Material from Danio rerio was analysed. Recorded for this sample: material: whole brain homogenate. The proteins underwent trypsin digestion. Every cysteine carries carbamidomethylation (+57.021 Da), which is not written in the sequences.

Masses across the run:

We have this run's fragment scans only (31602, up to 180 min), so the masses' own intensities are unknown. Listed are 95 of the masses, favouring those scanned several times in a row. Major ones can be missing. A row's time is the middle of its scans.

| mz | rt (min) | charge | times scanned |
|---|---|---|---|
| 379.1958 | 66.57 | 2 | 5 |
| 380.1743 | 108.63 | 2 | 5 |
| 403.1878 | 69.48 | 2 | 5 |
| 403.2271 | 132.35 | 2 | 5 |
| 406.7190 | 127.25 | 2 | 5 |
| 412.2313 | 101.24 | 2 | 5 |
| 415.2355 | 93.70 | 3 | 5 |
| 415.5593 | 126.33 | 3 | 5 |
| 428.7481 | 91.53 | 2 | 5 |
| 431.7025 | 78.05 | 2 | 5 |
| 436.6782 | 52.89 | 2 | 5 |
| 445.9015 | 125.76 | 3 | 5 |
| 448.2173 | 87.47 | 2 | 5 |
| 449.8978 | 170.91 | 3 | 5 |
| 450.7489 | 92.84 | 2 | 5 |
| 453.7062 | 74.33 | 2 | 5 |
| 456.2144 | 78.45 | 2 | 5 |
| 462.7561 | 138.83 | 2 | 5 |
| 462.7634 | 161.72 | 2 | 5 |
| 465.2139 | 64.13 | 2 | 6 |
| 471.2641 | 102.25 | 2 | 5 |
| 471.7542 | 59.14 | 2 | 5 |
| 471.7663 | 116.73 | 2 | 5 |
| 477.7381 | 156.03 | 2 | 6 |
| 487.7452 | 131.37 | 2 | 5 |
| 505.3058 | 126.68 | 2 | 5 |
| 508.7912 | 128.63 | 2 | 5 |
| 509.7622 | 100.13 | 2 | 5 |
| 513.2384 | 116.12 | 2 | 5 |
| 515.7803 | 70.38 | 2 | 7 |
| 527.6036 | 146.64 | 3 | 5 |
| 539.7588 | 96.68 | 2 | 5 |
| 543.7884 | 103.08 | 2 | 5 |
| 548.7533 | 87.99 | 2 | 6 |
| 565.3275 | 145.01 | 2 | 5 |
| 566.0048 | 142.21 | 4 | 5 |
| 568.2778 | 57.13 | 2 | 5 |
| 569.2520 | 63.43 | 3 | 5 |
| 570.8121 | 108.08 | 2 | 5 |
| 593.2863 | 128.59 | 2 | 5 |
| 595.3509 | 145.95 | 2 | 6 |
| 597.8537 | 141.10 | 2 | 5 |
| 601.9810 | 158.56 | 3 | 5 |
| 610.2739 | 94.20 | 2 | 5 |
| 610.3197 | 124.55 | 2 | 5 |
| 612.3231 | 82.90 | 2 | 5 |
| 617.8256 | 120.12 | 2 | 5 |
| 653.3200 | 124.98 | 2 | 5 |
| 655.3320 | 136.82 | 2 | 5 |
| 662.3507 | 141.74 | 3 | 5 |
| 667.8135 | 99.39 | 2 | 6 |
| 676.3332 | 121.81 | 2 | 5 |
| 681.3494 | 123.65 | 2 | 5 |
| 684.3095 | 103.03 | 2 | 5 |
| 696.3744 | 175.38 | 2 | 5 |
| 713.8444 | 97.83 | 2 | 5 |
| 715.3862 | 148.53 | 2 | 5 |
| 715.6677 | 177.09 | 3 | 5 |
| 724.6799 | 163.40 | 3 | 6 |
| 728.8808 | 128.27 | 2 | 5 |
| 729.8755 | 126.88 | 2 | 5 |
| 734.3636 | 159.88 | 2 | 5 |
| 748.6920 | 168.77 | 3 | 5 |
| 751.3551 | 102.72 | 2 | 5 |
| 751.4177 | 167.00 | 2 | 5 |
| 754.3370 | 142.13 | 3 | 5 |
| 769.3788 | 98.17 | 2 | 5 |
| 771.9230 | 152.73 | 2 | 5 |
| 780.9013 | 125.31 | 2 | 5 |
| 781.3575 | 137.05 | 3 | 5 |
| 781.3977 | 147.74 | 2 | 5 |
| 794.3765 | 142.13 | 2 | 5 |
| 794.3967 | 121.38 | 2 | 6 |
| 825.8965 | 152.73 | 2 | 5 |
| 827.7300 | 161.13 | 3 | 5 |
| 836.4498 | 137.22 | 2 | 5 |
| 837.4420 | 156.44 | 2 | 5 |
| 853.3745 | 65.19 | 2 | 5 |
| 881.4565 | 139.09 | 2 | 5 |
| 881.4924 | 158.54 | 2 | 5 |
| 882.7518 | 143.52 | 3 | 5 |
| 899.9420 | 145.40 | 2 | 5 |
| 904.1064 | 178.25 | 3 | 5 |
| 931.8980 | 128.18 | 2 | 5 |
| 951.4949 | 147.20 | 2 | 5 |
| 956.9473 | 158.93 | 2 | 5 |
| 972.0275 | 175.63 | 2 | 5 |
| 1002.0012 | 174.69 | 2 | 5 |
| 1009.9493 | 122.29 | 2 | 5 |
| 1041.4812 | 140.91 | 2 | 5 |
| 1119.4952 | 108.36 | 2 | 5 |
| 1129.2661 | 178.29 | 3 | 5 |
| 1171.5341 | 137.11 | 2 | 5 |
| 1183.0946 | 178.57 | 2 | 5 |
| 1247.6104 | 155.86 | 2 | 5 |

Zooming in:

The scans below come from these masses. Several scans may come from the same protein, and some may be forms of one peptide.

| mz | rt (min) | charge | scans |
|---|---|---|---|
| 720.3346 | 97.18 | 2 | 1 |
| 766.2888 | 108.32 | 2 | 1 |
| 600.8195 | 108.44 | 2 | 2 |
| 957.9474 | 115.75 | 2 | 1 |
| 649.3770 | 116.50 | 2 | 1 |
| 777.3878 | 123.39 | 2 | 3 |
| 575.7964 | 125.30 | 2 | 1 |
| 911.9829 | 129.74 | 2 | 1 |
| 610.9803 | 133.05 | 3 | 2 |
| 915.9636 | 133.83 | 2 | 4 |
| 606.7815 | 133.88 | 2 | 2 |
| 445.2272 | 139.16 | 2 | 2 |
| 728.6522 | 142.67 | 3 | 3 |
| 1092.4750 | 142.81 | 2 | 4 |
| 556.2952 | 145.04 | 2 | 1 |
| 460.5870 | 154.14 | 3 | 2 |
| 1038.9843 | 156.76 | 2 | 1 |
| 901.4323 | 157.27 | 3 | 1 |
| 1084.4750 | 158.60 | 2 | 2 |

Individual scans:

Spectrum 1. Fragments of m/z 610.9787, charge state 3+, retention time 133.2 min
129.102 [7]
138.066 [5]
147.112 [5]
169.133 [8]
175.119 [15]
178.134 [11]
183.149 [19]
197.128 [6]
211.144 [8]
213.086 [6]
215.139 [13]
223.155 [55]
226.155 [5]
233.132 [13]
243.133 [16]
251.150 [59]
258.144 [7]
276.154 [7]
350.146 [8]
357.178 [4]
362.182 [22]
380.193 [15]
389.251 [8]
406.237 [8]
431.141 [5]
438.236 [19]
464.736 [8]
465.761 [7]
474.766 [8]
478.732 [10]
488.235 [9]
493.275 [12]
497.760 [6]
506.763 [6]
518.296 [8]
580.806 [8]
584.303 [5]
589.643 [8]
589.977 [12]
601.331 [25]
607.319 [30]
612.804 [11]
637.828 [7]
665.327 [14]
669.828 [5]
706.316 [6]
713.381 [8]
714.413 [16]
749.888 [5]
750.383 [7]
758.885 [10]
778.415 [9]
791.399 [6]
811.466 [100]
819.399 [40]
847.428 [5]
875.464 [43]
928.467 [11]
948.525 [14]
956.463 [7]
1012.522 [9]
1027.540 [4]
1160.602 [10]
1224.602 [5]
Peak labels:
- 175.119: y1 +R
- 389.251: y3 +TL
- 518.296: y4 +E
- 665.327: y5 +M[+15.9949]
- 778.415: y6 +I
- 875.464: y7 +P
- 438.236: y7²⁺
- 1012.522: y8 +H
- 506.763: y8²⁺
- 1224.602: y10 +PD
- 612.804: y10²⁺
- 669.828: y11²⁺ +N
- 847.428: y14²⁺ +LEI
- 251.150: b2 +HL
- 380.193: b3 +E
- 493.275: b4 +I
- 607.319: b5 +N
- 819.399: b7 +PD
- 956.463: b8 +H
- 478.732: b8²⁺
- 601.331: y5-CH4SO
- 714.413: y6-CH4SO
- 811.466: y7-CH4SO
- 406.237: y7-CH4SO²⁺
- 948.525: y8-CH4SO
- 474.766: y8-CH4SO²⁺
- 497.760: y8-H2O²⁺
- 1160.602: y10-CH4SO
- 580.806: y10-CH4SO²⁺
- 637.828: y11-CH4SO²⁺
- 362.182: b3-H2O
- 223.155: a2
- 791.399: a7
- 589.643: prec-CH4SO³⁺
- 183.149: PI-CO internal
- 197.128: TL-H2O internal
- 211.144: PI internal
- 213.086: PD internal
- 215.139: TL internal
- 243.133: LE internal
- 350.146: PDH internal
- 357.178: EIN internal
- 589.977: prec-CH4SO³⁺ 13C
Candidate: HLEINPDHPIM[+15.9949]ETLR
Reliability: 99%
From: Heat shock protein HSP 90-beta (hsp90ab1, O57521)
Probable co-eluting peptide: M[+15.9949]LDAEDIVNTPKPDEK/3 at m/z 610.96, with y1 147.112, y2 276.154, y4 488.235, y6 713.381, y8 928.467, y9 1027.540

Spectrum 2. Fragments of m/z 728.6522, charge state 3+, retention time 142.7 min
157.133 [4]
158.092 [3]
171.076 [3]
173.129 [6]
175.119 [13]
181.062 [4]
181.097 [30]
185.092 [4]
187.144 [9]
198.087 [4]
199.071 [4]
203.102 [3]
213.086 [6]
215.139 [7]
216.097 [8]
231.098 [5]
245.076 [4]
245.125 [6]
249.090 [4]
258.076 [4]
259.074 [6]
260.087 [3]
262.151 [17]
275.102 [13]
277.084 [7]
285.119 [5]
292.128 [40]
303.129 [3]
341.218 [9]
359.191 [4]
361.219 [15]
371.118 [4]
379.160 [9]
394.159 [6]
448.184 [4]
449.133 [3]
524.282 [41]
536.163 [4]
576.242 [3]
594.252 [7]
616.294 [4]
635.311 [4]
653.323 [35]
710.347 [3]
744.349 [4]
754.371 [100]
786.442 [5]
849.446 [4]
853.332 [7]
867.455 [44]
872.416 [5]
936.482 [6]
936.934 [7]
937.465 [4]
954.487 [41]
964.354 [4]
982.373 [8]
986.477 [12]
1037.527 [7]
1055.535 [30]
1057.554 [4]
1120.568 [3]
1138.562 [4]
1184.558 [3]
Peak labels:
- 175.119: y1 +R
- 262.151: y2 +S
- 361.219: y3 +V
- 524.282: y4 +Y
- 653.323: y5 +E
- 754.371: y6 +T
- 867.455: y7 +L
- 954.487: y8 +S
- 1055.535: y9 +T
- 292.128: b2 +YQ
- 379.160: b3 +S
- 594.252: b5 +SQ
- 853.332: b8 +SGD
- 982.373: b9 +E
- 158.092: y1-NH3
- 245.125: y2-NH3
- 635.311: y5-H2O
- 849.446: y7-H2O
- 936.482: y8-H2O
- 937.465: y8-NH3
- 1037.527: y9-H2O
- 1184.558: y10-H2O
- 275.102: b2-NH3
- 448.184: b4-H2O
- 576.242: b5-H2O
- 964.354: b9-H2O
- 187.144: LT-CO internal
- 198.087: QS-H2O internal
- 203.102: TE-CO internal
- 213.086: TE-H2O internal
- 215.139: LT internal
- 216.097: QS internal
- 231.098: TE internal
- 245.076: DE internal
- 249.090: M[+15.9949]T internal
- 259.074: EM[+15.9949]-H2O internal
- 260.087: SGD internal
- 277.084: EM[+15.9949] internal
- 285.119: QSS-H2O internal
- 303.129: QSS internal
- 394.159: TEY internal
- 449.133: GDEM[+15.9949] internal
Candidate: YQSSQSGDEM[+15.9949]TSLTEYVSR
Reliability: 99%
From: Heat shock protein HSP 90-beta (hsp90ab1, O57521)

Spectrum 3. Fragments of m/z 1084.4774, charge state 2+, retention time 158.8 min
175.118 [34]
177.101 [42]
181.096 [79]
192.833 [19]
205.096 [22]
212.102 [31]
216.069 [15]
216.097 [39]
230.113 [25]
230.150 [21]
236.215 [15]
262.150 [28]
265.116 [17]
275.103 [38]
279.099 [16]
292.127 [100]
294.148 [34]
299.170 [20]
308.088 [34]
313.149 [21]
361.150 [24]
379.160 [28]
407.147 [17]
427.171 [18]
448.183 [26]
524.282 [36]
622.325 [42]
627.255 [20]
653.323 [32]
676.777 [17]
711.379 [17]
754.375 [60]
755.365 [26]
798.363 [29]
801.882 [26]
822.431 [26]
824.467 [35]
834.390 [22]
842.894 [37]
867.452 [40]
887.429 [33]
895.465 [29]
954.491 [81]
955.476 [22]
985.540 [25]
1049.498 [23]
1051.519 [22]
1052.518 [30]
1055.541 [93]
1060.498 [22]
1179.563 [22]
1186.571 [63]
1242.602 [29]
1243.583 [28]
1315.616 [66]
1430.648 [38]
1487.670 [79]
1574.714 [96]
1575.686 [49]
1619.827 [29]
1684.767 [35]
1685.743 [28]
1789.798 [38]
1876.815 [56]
Relative to scan 2, this peptide measures about 15.99 Da lighter. Shared peaks include that scan's y1, y2, y4, y5, y6, y7, y8 and y9.
Peak labels:
- 175.118: y1 +R
- 262.150: y2 +S
- 524.282: y4 +YV
- 653.323: y5 +E
- 754.375: y6 +T
- 867.452: y7 +L
- 954.491: y8 +S
- 1055.541: y9 +T
- 1186.571: y10 +M
- 1315.616: y11 +E
- 1430.648: y12 +D
- 1487.670: y13 +G
- 1574.714: y14 +S
- 1789.798: y16 +SQ
- 1876.815: y17 +S
- 292.127: b2 +YQ
- 379.160: b3 +S
- 1684.767: y15-H2O
- 1685.743: y15-NH3
- 275.103: b2-NH3
- 361.150: b3-H2O
- 448.183: b4-H2O
- 216.097: QS internal
Candidate: YQSSQSGDEMTSLTEYVSR
Reliability: 99%
From: Heat shock protein HSP 90-beta (hsp90ab1, O57521)

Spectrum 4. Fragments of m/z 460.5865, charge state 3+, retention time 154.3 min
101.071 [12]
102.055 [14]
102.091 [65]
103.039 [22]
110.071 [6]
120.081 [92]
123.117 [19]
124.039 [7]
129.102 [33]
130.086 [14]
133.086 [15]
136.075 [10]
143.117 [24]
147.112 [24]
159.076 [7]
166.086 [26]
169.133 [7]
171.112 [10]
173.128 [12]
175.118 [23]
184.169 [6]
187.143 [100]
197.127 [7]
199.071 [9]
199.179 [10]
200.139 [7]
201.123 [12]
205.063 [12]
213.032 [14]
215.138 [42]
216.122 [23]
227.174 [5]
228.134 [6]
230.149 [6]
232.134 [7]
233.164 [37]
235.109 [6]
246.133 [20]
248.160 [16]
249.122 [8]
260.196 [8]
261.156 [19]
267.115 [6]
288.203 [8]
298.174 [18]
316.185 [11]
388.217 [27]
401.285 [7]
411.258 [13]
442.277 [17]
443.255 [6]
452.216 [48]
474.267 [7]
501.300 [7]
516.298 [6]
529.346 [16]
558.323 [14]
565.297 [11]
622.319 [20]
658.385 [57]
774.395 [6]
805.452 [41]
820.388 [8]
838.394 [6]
Peak labels:
- 147.112: y1 +K
- 248.160: y2 +T
- 452.216: y4 +GM[+15.9949]
- 565.297: y5 +I
- 622.319: y6 +G
- 838.394: y8 +DT
- 215.138: b2 +TL
- 316.185: b3 +T
- 129.102: y1-H2O
- 130.086: y1-NH3
- 230.149: y2-H2O
- 388.217: y4-CH4SO
- 501.300: y5-CH4SO
- 558.323: y6-CH4SO
- 774.395: y8-CH4SO
- 820.388: y8-H2O
- 197.127: b2-H2O
- 298.174: b3-H2O
- 411.258: b4-H2O
- 187.143: a2
- 228.134: GIG internal
Candidate: TLTLIDTGIGM[+15.9949]TK
Reliability: 50%
Other candidates: TLTIIDTGIGM[+15.9949]TK [50%]
The I/L forms fit the peaks equally well.
From: Heat shock protein HSP 90-beta (hsp90ab1, O57521) (or a close relative)

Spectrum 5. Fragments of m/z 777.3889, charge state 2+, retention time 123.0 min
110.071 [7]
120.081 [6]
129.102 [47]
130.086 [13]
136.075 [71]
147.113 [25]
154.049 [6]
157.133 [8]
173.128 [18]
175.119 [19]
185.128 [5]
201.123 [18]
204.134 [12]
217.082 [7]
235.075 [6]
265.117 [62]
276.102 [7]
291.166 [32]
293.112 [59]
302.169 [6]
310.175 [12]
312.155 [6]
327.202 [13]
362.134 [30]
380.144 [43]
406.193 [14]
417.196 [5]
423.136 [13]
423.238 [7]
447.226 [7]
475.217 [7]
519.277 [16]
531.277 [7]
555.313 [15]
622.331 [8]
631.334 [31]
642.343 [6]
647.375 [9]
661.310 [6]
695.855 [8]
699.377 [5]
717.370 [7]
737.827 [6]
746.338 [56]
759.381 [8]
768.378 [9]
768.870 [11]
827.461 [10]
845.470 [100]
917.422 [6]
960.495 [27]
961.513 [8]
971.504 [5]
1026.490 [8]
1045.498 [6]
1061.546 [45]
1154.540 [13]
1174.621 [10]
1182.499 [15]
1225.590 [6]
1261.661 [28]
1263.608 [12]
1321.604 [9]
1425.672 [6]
Peak labels:
- 147.113: y1 +K
- 204.134: y2 +G
- 291.166: y3 +S
- 406.193: y4 +D
- 519.277: y5 +L
- 647.375: y6 +K
- 845.470: y8 +PT
- 423.238: y8²⁺
- 960.495: y9 +D
- 1061.546: y10 +T
- 531.277: y10²⁺
- 1174.621: y11 +L
- 1261.661: y12 +S
- 631.334: y12²⁺
- 695.855: y13²⁺ +E
- 293.112: b2 +YE
- 380.144: b3 +S
- 1263.608: b11
- 129.102: y1-H2O
- 130.086: y1-NH3
- 827.461: y8-H2O
- 622.331: y12-H2O²⁺
- 362.134: b3-H2O
- 475.217: b4-H2O
- 265.117: a2
- 768.378: prec-H2O²⁺
- 768.870: prec-NH3²⁺
- 173.128: SL-CO internal
- 201.123: SL internal
- 217.082: ES internal
- 302.169: SLT internal
- 327.202: PTK internal
- 417.196: SLTD internal
- 555.313: PTKLD internal
- 642.343: PTKLDS internal
- 136.075: imm. Y
Candidate: YESLTDPTKLDSGK
Reliability: 99%
From: Heat shock protein HSP 90-beta (hsp90ab1, O57521)

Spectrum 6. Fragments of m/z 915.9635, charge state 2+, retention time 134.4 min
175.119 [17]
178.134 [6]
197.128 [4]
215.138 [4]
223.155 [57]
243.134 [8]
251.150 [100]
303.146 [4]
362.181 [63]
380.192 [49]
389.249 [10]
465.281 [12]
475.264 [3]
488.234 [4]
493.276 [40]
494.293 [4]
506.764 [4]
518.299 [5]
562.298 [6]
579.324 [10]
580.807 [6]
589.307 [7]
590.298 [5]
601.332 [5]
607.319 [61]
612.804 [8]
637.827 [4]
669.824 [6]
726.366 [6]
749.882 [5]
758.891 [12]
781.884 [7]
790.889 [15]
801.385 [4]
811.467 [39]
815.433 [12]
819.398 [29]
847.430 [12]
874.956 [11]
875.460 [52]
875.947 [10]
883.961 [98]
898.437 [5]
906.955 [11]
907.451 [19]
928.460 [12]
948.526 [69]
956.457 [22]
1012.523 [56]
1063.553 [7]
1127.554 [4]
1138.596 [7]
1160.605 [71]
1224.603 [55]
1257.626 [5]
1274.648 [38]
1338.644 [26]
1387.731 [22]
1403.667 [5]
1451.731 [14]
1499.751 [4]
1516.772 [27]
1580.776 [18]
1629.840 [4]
The same neutral mass as scan 1, in a different charge state. Recurring here: scan 1's y3, y7, y8, y8²⁺, y10, y10²⁺, y11²⁺ and y14²⁺.
Peak labels:
- 175.119: y1 +R
- 389.249: y3 +TL
- 875.460: y7
- 1012.523: y8 +H
- 506.764: y8²⁺
- 1127.554: y9 +D
- 1224.603: y10 +P
- 612.804: y10²⁺
- 1338.644: y11 +N
- 669.824: y11²⁺
- 1451.731: y12 +I
- 726.366: y12²⁺
- 1580.776: y13 +E
- 790.889: y13²⁺
- 847.430: y14²⁺ +L
- 251.150: b2 +HL
- 380.192: b3 +E
- 493.276: b4 +I
- 607.319: b5 +N
- 819.398: b7 +PD
- 956.457: b8 +H
- 601.332: y5-CH4SO
- 811.467: y7-CH4SO
- 948.526: y8-CH4SO
- 1063.553: y9-CH4SO
- 1160.605: y10-CH4SO
- 580.807: y10-CH4SO²⁺
- 1274.648: y11-CH4SO
- 637.827: y11-CH4SO²⁺
- 1387.731: y12-CH4SO
- 1516.772: y13-CH4SO
- 758.891: y13-CH4SO²⁺
- 781.884: y13-H2O²⁺
- 815.433: y14-CH4SO²⁺
- 362.181: b3-H2O
- 475.264: b4-H2O
- 589.307: b5-H2O
- 590.298: b5-NH3
- 801.385: b7-H2O
- 223.155: a2
- 465.281: a4
- 579.324: a5
- 928.460: a8
- 883.961: prec-CH4SO²⁺
- 906.955: prec-H2O²⁺
- 907.451: prec-NH3²⁺
- 197.128: TL-H2O internal
- 215.138: TL internal
- 243.134: LE internal
Candidate: HLEINPDHPIM[+15.9949]ETLR
Reliability: 99%
From: Heat shock protein HSP 90-beta (hsp90ab1, O57521)

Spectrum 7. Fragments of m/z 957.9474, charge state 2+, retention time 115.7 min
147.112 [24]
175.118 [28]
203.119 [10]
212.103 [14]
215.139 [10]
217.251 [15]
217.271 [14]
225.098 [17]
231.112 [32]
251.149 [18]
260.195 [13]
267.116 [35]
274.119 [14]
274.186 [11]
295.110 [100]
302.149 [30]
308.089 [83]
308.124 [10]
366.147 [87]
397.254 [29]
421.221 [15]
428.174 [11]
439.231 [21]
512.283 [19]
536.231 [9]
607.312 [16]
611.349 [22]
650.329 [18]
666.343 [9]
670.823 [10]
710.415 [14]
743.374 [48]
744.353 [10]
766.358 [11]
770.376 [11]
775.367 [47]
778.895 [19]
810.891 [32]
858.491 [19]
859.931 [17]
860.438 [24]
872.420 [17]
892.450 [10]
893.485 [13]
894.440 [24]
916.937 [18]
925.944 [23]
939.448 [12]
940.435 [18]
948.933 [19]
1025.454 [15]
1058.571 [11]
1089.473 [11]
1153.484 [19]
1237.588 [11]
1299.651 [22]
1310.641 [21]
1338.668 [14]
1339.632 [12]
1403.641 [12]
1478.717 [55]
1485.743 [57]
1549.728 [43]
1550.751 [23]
Peak labels:
- 147.112: y1 +K
- 260.195: y2 +L
- 397.254: y3 +H
- 512.283: y4 +D
- 611.349: y5 +V
- 710.415: y6 +V
- 1237.588: y10
- 1549.728: y13 +PNT
- 775.367: y13²⁺
- 810.891: y14²⁺ +A
- 295.110: b2 +M[+15.9949]F
- 366.147: b3 +A
- 1058.571: y9-CH4SO
- 1485.743: y13-CH4SO
- 743.374: y13-CH4SO²⁺
- 778.895: y14-CH4SO²⁺
- 231.112: b2-CH4SO
- 302.149: b3-CH4SO
- 267.116: a2
- 925.944: prec-CH4SO²⁺
- 948.933: prec-H2O²⁺
- 428.174: PNTD internal
Candidate: M[+15.9949]FAPNTDQM[+15.9949]HVVDHLK
Reliability: 99%
From: Uncharacterized protein LOC569993 (zgc:162944, B0UYN4)

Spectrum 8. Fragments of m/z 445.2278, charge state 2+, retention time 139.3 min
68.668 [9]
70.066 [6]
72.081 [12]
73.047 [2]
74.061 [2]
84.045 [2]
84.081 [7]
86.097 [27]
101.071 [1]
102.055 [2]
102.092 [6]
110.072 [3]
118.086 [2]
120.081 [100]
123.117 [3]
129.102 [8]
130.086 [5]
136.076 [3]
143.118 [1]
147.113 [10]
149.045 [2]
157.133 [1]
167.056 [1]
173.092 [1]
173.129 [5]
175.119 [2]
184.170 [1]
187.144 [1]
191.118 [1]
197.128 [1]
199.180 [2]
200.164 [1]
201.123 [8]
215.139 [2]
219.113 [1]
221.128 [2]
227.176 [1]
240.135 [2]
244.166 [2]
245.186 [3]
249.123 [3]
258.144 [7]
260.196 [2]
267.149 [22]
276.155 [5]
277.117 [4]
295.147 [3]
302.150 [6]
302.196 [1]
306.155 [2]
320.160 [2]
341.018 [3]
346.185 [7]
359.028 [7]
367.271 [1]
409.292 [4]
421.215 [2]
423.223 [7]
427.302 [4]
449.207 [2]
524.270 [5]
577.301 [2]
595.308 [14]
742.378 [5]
Peak labels:
- 147.113: y1 +K
- 276.155: y2 +E
- 423.223: y3 +F
- 524.270: y4 +T
- 595.308: y5 +A
- 742.378: y6 +F
- 295.147: b2 +FF
- 129.102: y1-H2O
- 130.086: y1-NH3
- 258.144: y2-H2O
- 577.301: y5-H2O
- 267.149: a2
- 173.092: AT internal
- 191.118: FA-CO internal
- 219.113: FA internal
- 221.128: TF-CO internal
- 249.123: TF internal
- 277.117: FE internal
- 302.150: FAT-H2O internal
- 320.160: FAT internal
- 74.061: imm. T
- 84.045: imm. E-H2O
- 84.081: imm. K-NH3
- 102.055: imm. E
- 120.081: imm. F
Candidate: FFATFEK
Reliability: 99%
From: Calsequestrin (casq2, Q6DI16)

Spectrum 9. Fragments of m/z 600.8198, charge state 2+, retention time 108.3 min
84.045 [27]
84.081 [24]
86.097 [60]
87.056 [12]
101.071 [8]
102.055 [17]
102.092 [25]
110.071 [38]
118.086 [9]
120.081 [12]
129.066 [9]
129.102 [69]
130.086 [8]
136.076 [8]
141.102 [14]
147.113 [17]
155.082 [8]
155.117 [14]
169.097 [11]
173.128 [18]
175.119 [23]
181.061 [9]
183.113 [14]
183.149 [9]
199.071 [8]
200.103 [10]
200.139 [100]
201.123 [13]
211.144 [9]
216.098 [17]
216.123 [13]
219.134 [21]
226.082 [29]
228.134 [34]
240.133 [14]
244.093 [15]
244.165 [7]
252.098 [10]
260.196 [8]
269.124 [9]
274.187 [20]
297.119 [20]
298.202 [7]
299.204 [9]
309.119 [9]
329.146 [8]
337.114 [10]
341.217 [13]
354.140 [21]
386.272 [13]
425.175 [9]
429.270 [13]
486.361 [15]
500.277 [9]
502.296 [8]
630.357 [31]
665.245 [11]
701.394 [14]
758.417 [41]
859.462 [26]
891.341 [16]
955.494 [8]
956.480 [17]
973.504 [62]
Peak labels:
- 175.119: y1 +R
- 274.187: y2 +V
- 502.296: y4 +VE
- 630.357: y6 +GA
- 701.394: y7 +A
- 758.417: y8 +G
- 859.462: y9 +T
- 973.504: y10 +N
- 228.134: b2 +NI
- 955.494: y10-H2O
- 956.480: y10-NH3
- 87.056: a1
- 200.139: a2
- 200.103: AGA internal
- 84.045: imm. E-H2O
- 86.097: imm. L/I
- 102.055: imm. E
Candidate: NINTGAGAVEVR
Reliability: 99%
From: N-terminal EF-hand calcium-binding protein 2 (necab2, A3KQL1)

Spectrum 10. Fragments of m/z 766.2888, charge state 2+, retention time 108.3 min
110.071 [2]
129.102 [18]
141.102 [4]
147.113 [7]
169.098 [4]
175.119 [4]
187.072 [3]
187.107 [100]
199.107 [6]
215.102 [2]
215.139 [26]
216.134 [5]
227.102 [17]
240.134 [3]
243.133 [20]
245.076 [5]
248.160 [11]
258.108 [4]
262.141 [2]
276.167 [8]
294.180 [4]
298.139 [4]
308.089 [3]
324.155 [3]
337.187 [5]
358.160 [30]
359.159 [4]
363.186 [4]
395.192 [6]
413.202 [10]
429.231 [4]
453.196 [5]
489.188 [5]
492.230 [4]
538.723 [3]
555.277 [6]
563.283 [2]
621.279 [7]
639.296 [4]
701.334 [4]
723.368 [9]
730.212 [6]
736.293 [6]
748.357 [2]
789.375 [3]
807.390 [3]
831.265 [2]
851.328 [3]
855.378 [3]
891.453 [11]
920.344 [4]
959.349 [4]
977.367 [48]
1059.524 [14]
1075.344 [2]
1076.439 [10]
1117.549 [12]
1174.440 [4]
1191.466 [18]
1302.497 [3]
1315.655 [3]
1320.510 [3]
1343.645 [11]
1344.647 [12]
Peak labels:
- 147.113: y1 +K
- 248.160: y2 +T
- 363.186: y3 +D
- 492.230: y4 +E
- 736.293: y6 +DE
- 851.328: y7 +D
- 1075.344: y9 +GS[+79.9663]
- 243.133: b2 +IE
- 358.160: b3 +D
- 129.102: y1-H2O
- 920.344: y8-H3PO4
- 977.367: y9-H3PO4
- 489.188: y9-H3PO4²⁺
- 1076.439: y10-H3PO4
- 538.723: y10-H3PO4²⁺
- 1191.466: y11-H3PO4
- 1320.510: y12-H3PO4
- 215.139: a2
Candidate: IEDVGS[+79.9663]DDEEDTK
Reliability: 99%
From: Heat shock protein HSP 90-beta (hsp90ab1, O57521)

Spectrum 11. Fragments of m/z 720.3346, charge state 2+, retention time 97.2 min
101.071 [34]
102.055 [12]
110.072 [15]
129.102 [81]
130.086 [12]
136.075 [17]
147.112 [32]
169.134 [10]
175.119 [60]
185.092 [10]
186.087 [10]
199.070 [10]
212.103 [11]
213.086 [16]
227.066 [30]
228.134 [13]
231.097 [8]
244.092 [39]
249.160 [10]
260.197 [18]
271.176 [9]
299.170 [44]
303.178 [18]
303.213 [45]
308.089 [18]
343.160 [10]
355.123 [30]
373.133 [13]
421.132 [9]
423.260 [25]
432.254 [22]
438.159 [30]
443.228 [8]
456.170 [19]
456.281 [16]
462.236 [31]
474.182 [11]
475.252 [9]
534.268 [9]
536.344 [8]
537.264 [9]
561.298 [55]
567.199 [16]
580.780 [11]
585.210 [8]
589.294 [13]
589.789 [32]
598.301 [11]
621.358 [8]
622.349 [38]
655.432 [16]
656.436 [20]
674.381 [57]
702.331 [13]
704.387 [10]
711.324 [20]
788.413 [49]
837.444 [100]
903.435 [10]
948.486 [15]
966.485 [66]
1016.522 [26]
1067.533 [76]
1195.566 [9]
Peak labels:
- 175.119: y1 +R
- 303.213: y2 +K
- 432.254: y3 +E
- 561.298: y4 +E
- 674.381: y5 +I
- 837.444: y6 +Y
- 966.485: y7 +E
- 1067.533: y8 +T
- 534.268: y8²⁺
- 598.301: y9²⁺ +Q
- 373.133: b3 +EDQ
- 474.182: b4 +T
- 589.294: y9-H2O²⁺
- 589.789: y9-NH3²⁺
- 227.066: b2-H2O
- 355.123: b3-H2O
- 456.170: b4-H2O
- 585.210: b5-H2O
- 102.055: a1
- 711.324: prec-H2O²⁺
- 213.086: TE-H2O internal
- 231.097: TE internal
- 244.092: DQ internal
- 101.071: imm. Q
- 136.075: imm. Y
Candidate: EDQTEYIEEKR
Reliability: 99%
From: Heat shock protein HSP 90-beta (hsp90ab1, O57521)

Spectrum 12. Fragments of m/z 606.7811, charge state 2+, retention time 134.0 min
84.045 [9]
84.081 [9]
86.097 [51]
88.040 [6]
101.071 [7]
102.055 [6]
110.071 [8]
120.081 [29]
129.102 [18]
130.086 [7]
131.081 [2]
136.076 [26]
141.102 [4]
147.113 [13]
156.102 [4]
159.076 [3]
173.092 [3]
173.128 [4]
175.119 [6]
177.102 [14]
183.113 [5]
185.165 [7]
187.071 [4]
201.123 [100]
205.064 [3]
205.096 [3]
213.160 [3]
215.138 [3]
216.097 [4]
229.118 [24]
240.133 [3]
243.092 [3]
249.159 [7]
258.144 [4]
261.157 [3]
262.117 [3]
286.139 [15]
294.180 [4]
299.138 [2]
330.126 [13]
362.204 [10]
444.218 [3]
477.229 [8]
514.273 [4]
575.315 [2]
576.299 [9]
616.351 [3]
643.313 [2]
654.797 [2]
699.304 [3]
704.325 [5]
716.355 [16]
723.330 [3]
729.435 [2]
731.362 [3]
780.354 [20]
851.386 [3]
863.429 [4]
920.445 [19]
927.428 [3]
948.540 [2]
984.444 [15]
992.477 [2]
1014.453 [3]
Peak labels:
- 147.113: y1 +K
- 362.204: y3 +SQ
- 477.229: y4 +D
- 576.299: y5 +V
- 723.330: y6 +M[+15.9949]
- 780.354: y7 +G
- 927.428: y8 +F
- 984.444: y9 +G
- 229.118: b2 +DI
- 286.139: b3 +G
- 129.102: y1-H2O
- 130.086: y1-NH3
- 716.355: y7-CH4SO
- 863.429: y8-CH4SO
- 920.445: y9-CH4SO
- 88.040: a1
- 201.123: a2
- 258.144: a3
- 177.102: GF-CO internal
- 205.064: GM[+15.9949] internal
- 205.096: GF internal
- 216.097: SQ internal
- 262.117: GFG internal
- 84.045: imm. Q-NH3
- 84.081: imm. K-NH3
- 86.097: imm. L/I
- 101.071: imm. Q
- 120.081: imm. F
Candidate: DIGFGM[+15.9949]VDSQK
Reliability: 99%
From: Calsequestrin (casq2, Q6DI16)

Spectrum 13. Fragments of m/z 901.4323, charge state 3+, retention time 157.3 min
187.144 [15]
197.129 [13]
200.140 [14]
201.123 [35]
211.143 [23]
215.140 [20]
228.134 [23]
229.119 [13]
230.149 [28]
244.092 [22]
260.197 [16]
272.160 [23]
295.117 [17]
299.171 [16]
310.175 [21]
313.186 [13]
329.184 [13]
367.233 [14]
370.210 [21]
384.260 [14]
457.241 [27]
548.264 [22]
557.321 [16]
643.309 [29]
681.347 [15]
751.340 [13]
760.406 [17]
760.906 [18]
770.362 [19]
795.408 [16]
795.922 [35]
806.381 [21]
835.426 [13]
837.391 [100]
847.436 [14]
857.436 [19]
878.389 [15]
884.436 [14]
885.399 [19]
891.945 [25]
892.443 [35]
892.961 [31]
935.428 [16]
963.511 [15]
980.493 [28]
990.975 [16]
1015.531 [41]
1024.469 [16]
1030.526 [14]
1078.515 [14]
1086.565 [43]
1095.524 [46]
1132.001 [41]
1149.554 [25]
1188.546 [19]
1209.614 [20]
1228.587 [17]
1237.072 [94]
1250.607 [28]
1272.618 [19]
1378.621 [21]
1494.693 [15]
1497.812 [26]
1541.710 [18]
Peak labels:
- 310.175: y2 +YK
- 457.241: y3 +F
- 643.309: y5 +GE
- 806.381: y6 +Y
- 935.428: y7 +E
- 1378.621: y11
- 1132.001: y18²⁺
- 1188.546: y19²⁺ +I
- 1237.072: y20²⁺ +P
- 230.149: b2 +TK
- 1209.614: b10
- 884.436: b15²⁺
- 557.321: IWTR internal
Candidate: TKPIWTRNPDDISNEEYGEFYK
Reliability: 90%
From: Heat shock protein HSP 90-beta (hsp90ab1, O57521)

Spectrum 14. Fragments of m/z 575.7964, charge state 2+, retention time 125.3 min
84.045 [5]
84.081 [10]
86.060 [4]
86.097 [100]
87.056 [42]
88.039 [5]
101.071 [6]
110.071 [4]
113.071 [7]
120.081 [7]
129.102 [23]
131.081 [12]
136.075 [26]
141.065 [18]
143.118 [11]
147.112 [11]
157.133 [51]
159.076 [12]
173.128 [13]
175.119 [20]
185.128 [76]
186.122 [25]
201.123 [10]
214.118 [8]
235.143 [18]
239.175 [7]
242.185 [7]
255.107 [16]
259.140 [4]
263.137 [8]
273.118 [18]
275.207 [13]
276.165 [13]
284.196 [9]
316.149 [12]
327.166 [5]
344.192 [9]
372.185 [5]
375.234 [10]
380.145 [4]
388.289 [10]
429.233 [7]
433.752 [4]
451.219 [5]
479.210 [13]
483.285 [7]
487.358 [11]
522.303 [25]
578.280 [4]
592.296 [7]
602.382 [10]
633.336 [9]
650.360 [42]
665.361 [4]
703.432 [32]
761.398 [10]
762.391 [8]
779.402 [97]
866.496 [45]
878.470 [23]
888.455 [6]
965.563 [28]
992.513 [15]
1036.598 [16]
Peak labels:
- 175.119: y1 +R
- 276.165: y2 +T
- 375.234: y3 +V
- 522.303: y4 +F
- 650.360: y5 +Q
- 779.402: y6 +E
- 878.470: y7 +V
- 992.513: y8 +N
- 159.076: b2 +GT
- 273.118: b3 +N
- 372.185: b4 +V
- 259.140: y2-NH3
- 633.336: y5-NH3
- 761.398: y6-H2O
- 141.065: b2-H2O
- 255.107: b3-H2O
- 131.081: a2
- 344.192: a4
- 84.045: imm. E-H2O
- 87.056: imm. N
- 101.071: imm. Q
- 120.081: imm. F
Candidate: GTNVEQFVTR
Reliability: 99%
From: N-terminal EF-hand calcium-binding protein 2 (necab2, A3KQL1)
Probable co-eluting peptide: IAVYTDVLKK/2 at m/z 575.35, with y1 147.112, b2 185.128, y2 275.207, b3 284.196, y3 388.289, y4 487.358, y5 602.382, y6 703.432, y7 866.496, y8 965.563, y9 1036.598

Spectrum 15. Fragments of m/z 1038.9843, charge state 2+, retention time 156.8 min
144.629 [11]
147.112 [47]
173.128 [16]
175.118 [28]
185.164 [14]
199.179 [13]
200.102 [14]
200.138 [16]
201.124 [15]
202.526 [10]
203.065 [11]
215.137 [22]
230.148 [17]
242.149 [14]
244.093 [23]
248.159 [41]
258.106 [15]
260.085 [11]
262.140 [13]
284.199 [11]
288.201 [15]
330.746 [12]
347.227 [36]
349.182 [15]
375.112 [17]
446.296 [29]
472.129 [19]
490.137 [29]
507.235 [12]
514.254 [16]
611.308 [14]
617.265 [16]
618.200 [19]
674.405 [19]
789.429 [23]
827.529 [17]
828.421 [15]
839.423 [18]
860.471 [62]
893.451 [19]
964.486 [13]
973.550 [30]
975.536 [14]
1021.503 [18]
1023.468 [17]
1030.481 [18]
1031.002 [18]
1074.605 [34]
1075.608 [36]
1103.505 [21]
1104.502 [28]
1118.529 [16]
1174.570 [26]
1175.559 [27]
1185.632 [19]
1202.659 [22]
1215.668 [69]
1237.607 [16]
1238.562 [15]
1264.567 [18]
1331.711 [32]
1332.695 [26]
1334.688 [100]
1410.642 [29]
Peak labels:
- 147.112: y1 +K
- 248.159: y2 +T
- 347.227: y3 +V
- 446.296: y4 +V
- 674.405: y6 +DL
- 789.429: y7 +D
- 860.471: y8 +A
- 973.550: y9 +I
- 1074.605: y10 +T
- 1202.659: y11 +Q
- 1331.711: y12 +E
- 260.085: b3 +SGD
- 375.112: b4 +D
- 490.137: b5 +D
- 618.200: b6 +Q
- 230.148: y2-H2O
- 1185.632: y11-NH3
- 472.129: b5-H2O
- 1030.481: prec-NH3²⁺
- 1075.608: y10 13C
Candidate: SGDDDQQEQTIADDLVVTK
Reliability: 99%
From: Proliferation-associated 2G4, b (pa2g4b, Q6PHD8)

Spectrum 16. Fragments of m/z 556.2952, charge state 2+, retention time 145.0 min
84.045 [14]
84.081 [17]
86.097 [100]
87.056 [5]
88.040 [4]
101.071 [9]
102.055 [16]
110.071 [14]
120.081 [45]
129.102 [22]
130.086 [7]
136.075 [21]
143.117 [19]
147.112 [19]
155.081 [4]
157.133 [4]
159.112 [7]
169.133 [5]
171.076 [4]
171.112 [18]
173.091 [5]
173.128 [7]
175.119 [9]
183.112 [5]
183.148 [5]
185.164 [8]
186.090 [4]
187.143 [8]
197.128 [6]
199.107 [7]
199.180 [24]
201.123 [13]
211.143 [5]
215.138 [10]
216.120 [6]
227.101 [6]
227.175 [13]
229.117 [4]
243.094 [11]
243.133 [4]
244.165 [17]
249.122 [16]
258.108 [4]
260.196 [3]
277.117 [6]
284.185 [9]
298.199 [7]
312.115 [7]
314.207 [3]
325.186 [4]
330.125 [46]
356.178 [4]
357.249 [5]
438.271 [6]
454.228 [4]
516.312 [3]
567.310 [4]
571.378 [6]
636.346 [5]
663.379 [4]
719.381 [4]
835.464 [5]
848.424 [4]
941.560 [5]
Peak labels:
- 147.112: y1 +K
- 516.312: y5
- 663.379: y6 +F
- 835.464: y8 +AT
- 277.117: b2 +FE
- 129.102: y1-H2O
- 130.086: y1-NH3
- 201.123: y2-NH3
- 249.122: a2
- 84.045: imm. E-H2O
- 84.081: imm. K-NH3
- 86.097: imm. L/I
- 101.071: imm. Q
- 102.055: imm. E
- 120.081: imm. F
Candidate: FEATFGLQAK
Reliability: 75%
From: Mannosyl-oligosaccharide glucosidase isoform X1 (mogs, A0AC58JCS0), if the peptide is right

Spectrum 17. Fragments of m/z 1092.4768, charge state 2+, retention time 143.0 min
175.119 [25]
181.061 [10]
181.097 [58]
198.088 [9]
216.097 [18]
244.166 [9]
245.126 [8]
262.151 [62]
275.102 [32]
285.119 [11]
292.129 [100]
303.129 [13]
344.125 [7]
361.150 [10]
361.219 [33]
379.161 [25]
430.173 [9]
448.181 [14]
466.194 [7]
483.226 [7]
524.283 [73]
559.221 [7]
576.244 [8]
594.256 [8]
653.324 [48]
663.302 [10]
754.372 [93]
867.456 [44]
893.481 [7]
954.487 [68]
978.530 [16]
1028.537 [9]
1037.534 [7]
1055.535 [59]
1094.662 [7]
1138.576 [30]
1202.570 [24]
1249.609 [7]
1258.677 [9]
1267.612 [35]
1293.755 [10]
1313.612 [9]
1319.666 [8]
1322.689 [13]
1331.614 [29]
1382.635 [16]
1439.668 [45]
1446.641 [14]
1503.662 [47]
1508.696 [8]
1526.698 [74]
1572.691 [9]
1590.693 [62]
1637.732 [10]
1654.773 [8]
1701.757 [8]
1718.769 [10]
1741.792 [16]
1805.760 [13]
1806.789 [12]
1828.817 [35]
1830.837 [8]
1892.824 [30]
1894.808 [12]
Same neutral mass as scan 2, at another charge and at about the same time. The peaks in common include that scan's y2, y3, y4, y5, y6, y7, y8 and y9.
Peak labels:
- 175.119: y1 +R
- 262.151: y2 +S
- 361.219: y3 +V
- 524.283: y4 +Y
- 653.324: y5 +E
- 754.372: y6 +T
- 867.456: y7 +L
- 954.487: y8 +S
- 1055.535: y9 +T
- 1202.570: y10 +M[+15.9949]
- 1331.614: y11 +E
- 1446.641: y12 +D
- 1503.662: y13 +G
- 1590.693: y14 +S
- 1892.824: y17 +SSQ
- 292.129: b2 +YQ
- 379.161: b3 +S
- 466.194: b4 +S
- 594.256: b5 +Q
- 245.126: y2-NH3
- 1037.534: y9-H2O
- 1138.576: y10-CH4SO
- 1267.612: y11-CH4SO
- 1313.612: y11-H2O
- 1382.635: y12-CH4SO
- 1439.668: y13-CH4SO
- 1526.698: y14-CH4SO
- 1572.691: y14-H2O
- 1741.792: y16-CH4SO
- 1828.817: y17-CH4SO
- 275.102: b2-NH3
- 361.150: b3-H2O
- 448.181: b4-H2O
- 576.244: b5-H2O
- 198.088: QS-H2O internal
- 216.097: QS internal
- 285.119: QSS-H2O internal
- 303.129: QSS internal
Candidate: YQSSQSGDEM[+15.9949]TSLTEYVSR
Reliability: 99%
From: Heat shock protein HSP 90-beta (hsp90ab1, O57521)

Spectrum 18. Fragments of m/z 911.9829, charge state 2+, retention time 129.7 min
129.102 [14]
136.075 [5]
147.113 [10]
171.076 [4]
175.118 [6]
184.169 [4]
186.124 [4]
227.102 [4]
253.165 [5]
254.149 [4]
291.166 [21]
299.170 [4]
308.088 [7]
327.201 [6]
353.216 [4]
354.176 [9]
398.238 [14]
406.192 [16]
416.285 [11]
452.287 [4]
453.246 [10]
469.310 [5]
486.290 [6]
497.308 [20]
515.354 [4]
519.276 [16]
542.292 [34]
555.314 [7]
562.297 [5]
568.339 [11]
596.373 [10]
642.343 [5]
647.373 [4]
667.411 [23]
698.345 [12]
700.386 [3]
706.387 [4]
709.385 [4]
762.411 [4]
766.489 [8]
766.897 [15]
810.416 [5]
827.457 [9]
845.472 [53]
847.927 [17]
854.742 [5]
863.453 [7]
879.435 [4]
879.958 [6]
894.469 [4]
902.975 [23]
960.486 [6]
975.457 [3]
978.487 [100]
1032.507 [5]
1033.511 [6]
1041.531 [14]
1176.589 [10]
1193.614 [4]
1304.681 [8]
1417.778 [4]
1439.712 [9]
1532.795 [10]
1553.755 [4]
Relative to scan 5, this peptide measures about 269.19 Da heavier. Recurring here: scan 5's y1, y3, y4, y5, y6 and y8. Moved by the same mass: that scan's b2 to 562.297 (b4 here), b11 to 1532.795 (b13 here).
Peak labels:
- 147.113: y1 +K
- 291.166: y3 +SG
- 406.192: y4 +D
- 519.276: y5 +L
- 647.373: y6 +K
- 845.472: y8 +PT
- 1553.755: y14
- 562.297: b4
- 762.411: b6 +SL
- 863.453: b7 +T
- 978.487: b8 +D
- 1176.589: b10 +PT
- 1304.681: b11 +K
- 1417.778: b12 +L
- 709.385: b12²⁺
- 1532.795: b13 +D
- 766.897: b13²⁺
- 810.416: b14²⁺ +S
- 129.102: y1-H2O
- 186.124: y2-H2O
- 827.457: y8-H2O
- 253.165: b2-NH3
- 700.386: b12-H2O²⁺
- 902.975: prec-H2O²⁺
- 327.201: PTK internal
- 555.314: PTKLD internal
- 642.343: PTKLDS internal
- 136.075: imm. Y
Candidate: IRYESLTDPTKLDSGK
Reliability: 99%
From: Heat shock protein HSP 90-beta (hsp90ab1, O57521)

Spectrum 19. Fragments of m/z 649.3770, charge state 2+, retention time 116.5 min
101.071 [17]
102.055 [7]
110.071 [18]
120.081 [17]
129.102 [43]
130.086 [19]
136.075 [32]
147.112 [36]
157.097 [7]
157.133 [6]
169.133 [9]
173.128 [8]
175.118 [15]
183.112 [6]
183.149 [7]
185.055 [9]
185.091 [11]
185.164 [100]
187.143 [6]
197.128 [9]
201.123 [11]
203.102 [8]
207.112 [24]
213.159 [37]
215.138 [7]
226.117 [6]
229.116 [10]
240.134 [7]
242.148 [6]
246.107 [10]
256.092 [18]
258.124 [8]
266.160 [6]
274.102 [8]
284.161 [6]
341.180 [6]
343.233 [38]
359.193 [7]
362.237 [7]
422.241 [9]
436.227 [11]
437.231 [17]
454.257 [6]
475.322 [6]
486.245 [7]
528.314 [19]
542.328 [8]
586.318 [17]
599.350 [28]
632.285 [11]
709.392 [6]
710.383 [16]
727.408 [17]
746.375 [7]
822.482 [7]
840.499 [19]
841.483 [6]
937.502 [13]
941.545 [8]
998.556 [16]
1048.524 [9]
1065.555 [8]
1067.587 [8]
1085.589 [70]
Peak labels:
- 147.112: y1 +K
- 343.233: y3 +PV
- 528.314: y5 +GQ
- 599.350: y6 +A
- 727.408: y7 +Q
- 840.499: y8 +L
- 941.545: y9 +T
- 998.556: y10 +G
- 1085.589: y11 +S
- 213.159: b2 +VL
- 129.102: y1-H2O
- 130.086: y1-NH3
- 710.383: y7-NH3
- 1067.587: y11-H2O
- 937.502: b10-H2O
- 185.164: a2
- 169.133: PV-CO internal
- 173.128: LS-CO internal
- 183.112: LS-H2O internal
- 187.143: TL-CO internal
- 197.128: PV internal
- 201.123: LS internal
- 215.138: TL internal
- 226.117: QP internal
- 242.148: LQ internal
- 246.107: SGT internal
- 359.193: LSGT internal
- 101.071: imm. Q
Candidate: VLSGTLQAGQPVK
Reliability: 99%
From: 116 kDa U5 small nuclear ribonucleoprotein component isoform X1 (eftud2, A0AC58IHT3)

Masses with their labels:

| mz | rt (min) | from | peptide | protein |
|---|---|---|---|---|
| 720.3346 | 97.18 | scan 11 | EDQTEYIEEKR | hsp90ab1 |
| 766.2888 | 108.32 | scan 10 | IEDVGS[+79.9663]DDEEDTK | hsp90ab1 |
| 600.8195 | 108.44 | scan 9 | NINTGAGAVEVR | necab2 |
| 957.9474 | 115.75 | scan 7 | M[+15.9949]FAPNTDQM[+15.9949]HVVDHLK | Uncharacterized protein LOC569993 (B0UYN4) |
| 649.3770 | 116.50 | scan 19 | VLSGTLQAGQPVK | eftud2 |
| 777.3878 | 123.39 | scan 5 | YESLTDPTKLDSGK | hsp90ab1 |
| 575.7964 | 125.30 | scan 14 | GTNVEQFVTR | necab2 |
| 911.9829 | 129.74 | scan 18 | IRYESLTDPTKLDSGK | hsp90ab1 |
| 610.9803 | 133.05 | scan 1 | HLEINPDHPIM[+15.9949]ETLR | hsp90ab1 |
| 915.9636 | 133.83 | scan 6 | HLEINPDHPIM[+15.9949]ETLR | hsp90ab1 |
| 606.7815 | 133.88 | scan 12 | DIGFGM[+15.9949]VDSQK | casq2 |
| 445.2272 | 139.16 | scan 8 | FFATFEK | casq2 |
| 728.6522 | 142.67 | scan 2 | YQSSQSGDEM[+15.9949]TSLTEYVSR | hsp90ab1 |
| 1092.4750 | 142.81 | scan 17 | YQSSQSGDEM[+15.9949]TSLTEYVSR | hsp90ab1 |
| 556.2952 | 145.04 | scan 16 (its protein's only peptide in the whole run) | FEATFGLQAK (uncertain) | mogs, if the peptide is right (rests on one peptide) |
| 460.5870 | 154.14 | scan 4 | TLTLIDTGIGM[+15.9949]TK (I or L uncertain) | hsp90ab1 (or a close relative) |
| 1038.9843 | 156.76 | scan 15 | SGDDDQQEQTIADDLVVTK | pa2g4b |
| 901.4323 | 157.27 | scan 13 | TKPIWTRNPDDISNEEYGEFYK | hsp90ab1 |
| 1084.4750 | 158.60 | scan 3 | YQSSQSGDEMTSLTEYVSR | hsp90ab1 |

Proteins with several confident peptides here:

- Scans 1, 2, 3, 4, 5, 6, 10, 11, 13, 17 and 18: 8 peptides of Heat shock protein HSP 90-beta (hsp90ab1, O57521). These scans cover residues 53-68, 82-94, 186-196, 249-261, 284-305, 456-474 and 624-638 of its 725 residues. 1 of the peptides could also come from a close relative.
- Scans 8 and 12: 2 peptides of Calsequestrin (casq2, Q6DI16). These scans cover residues 89-99 and 196-202 of its 409 residues.
- Scans 9 and 14: 2 peptides of N-terminal EF-hand calcium-binding protein 2 (necab2, A3KQL1). These scans cover residues 197-206 and 274-285 of its 428 residues.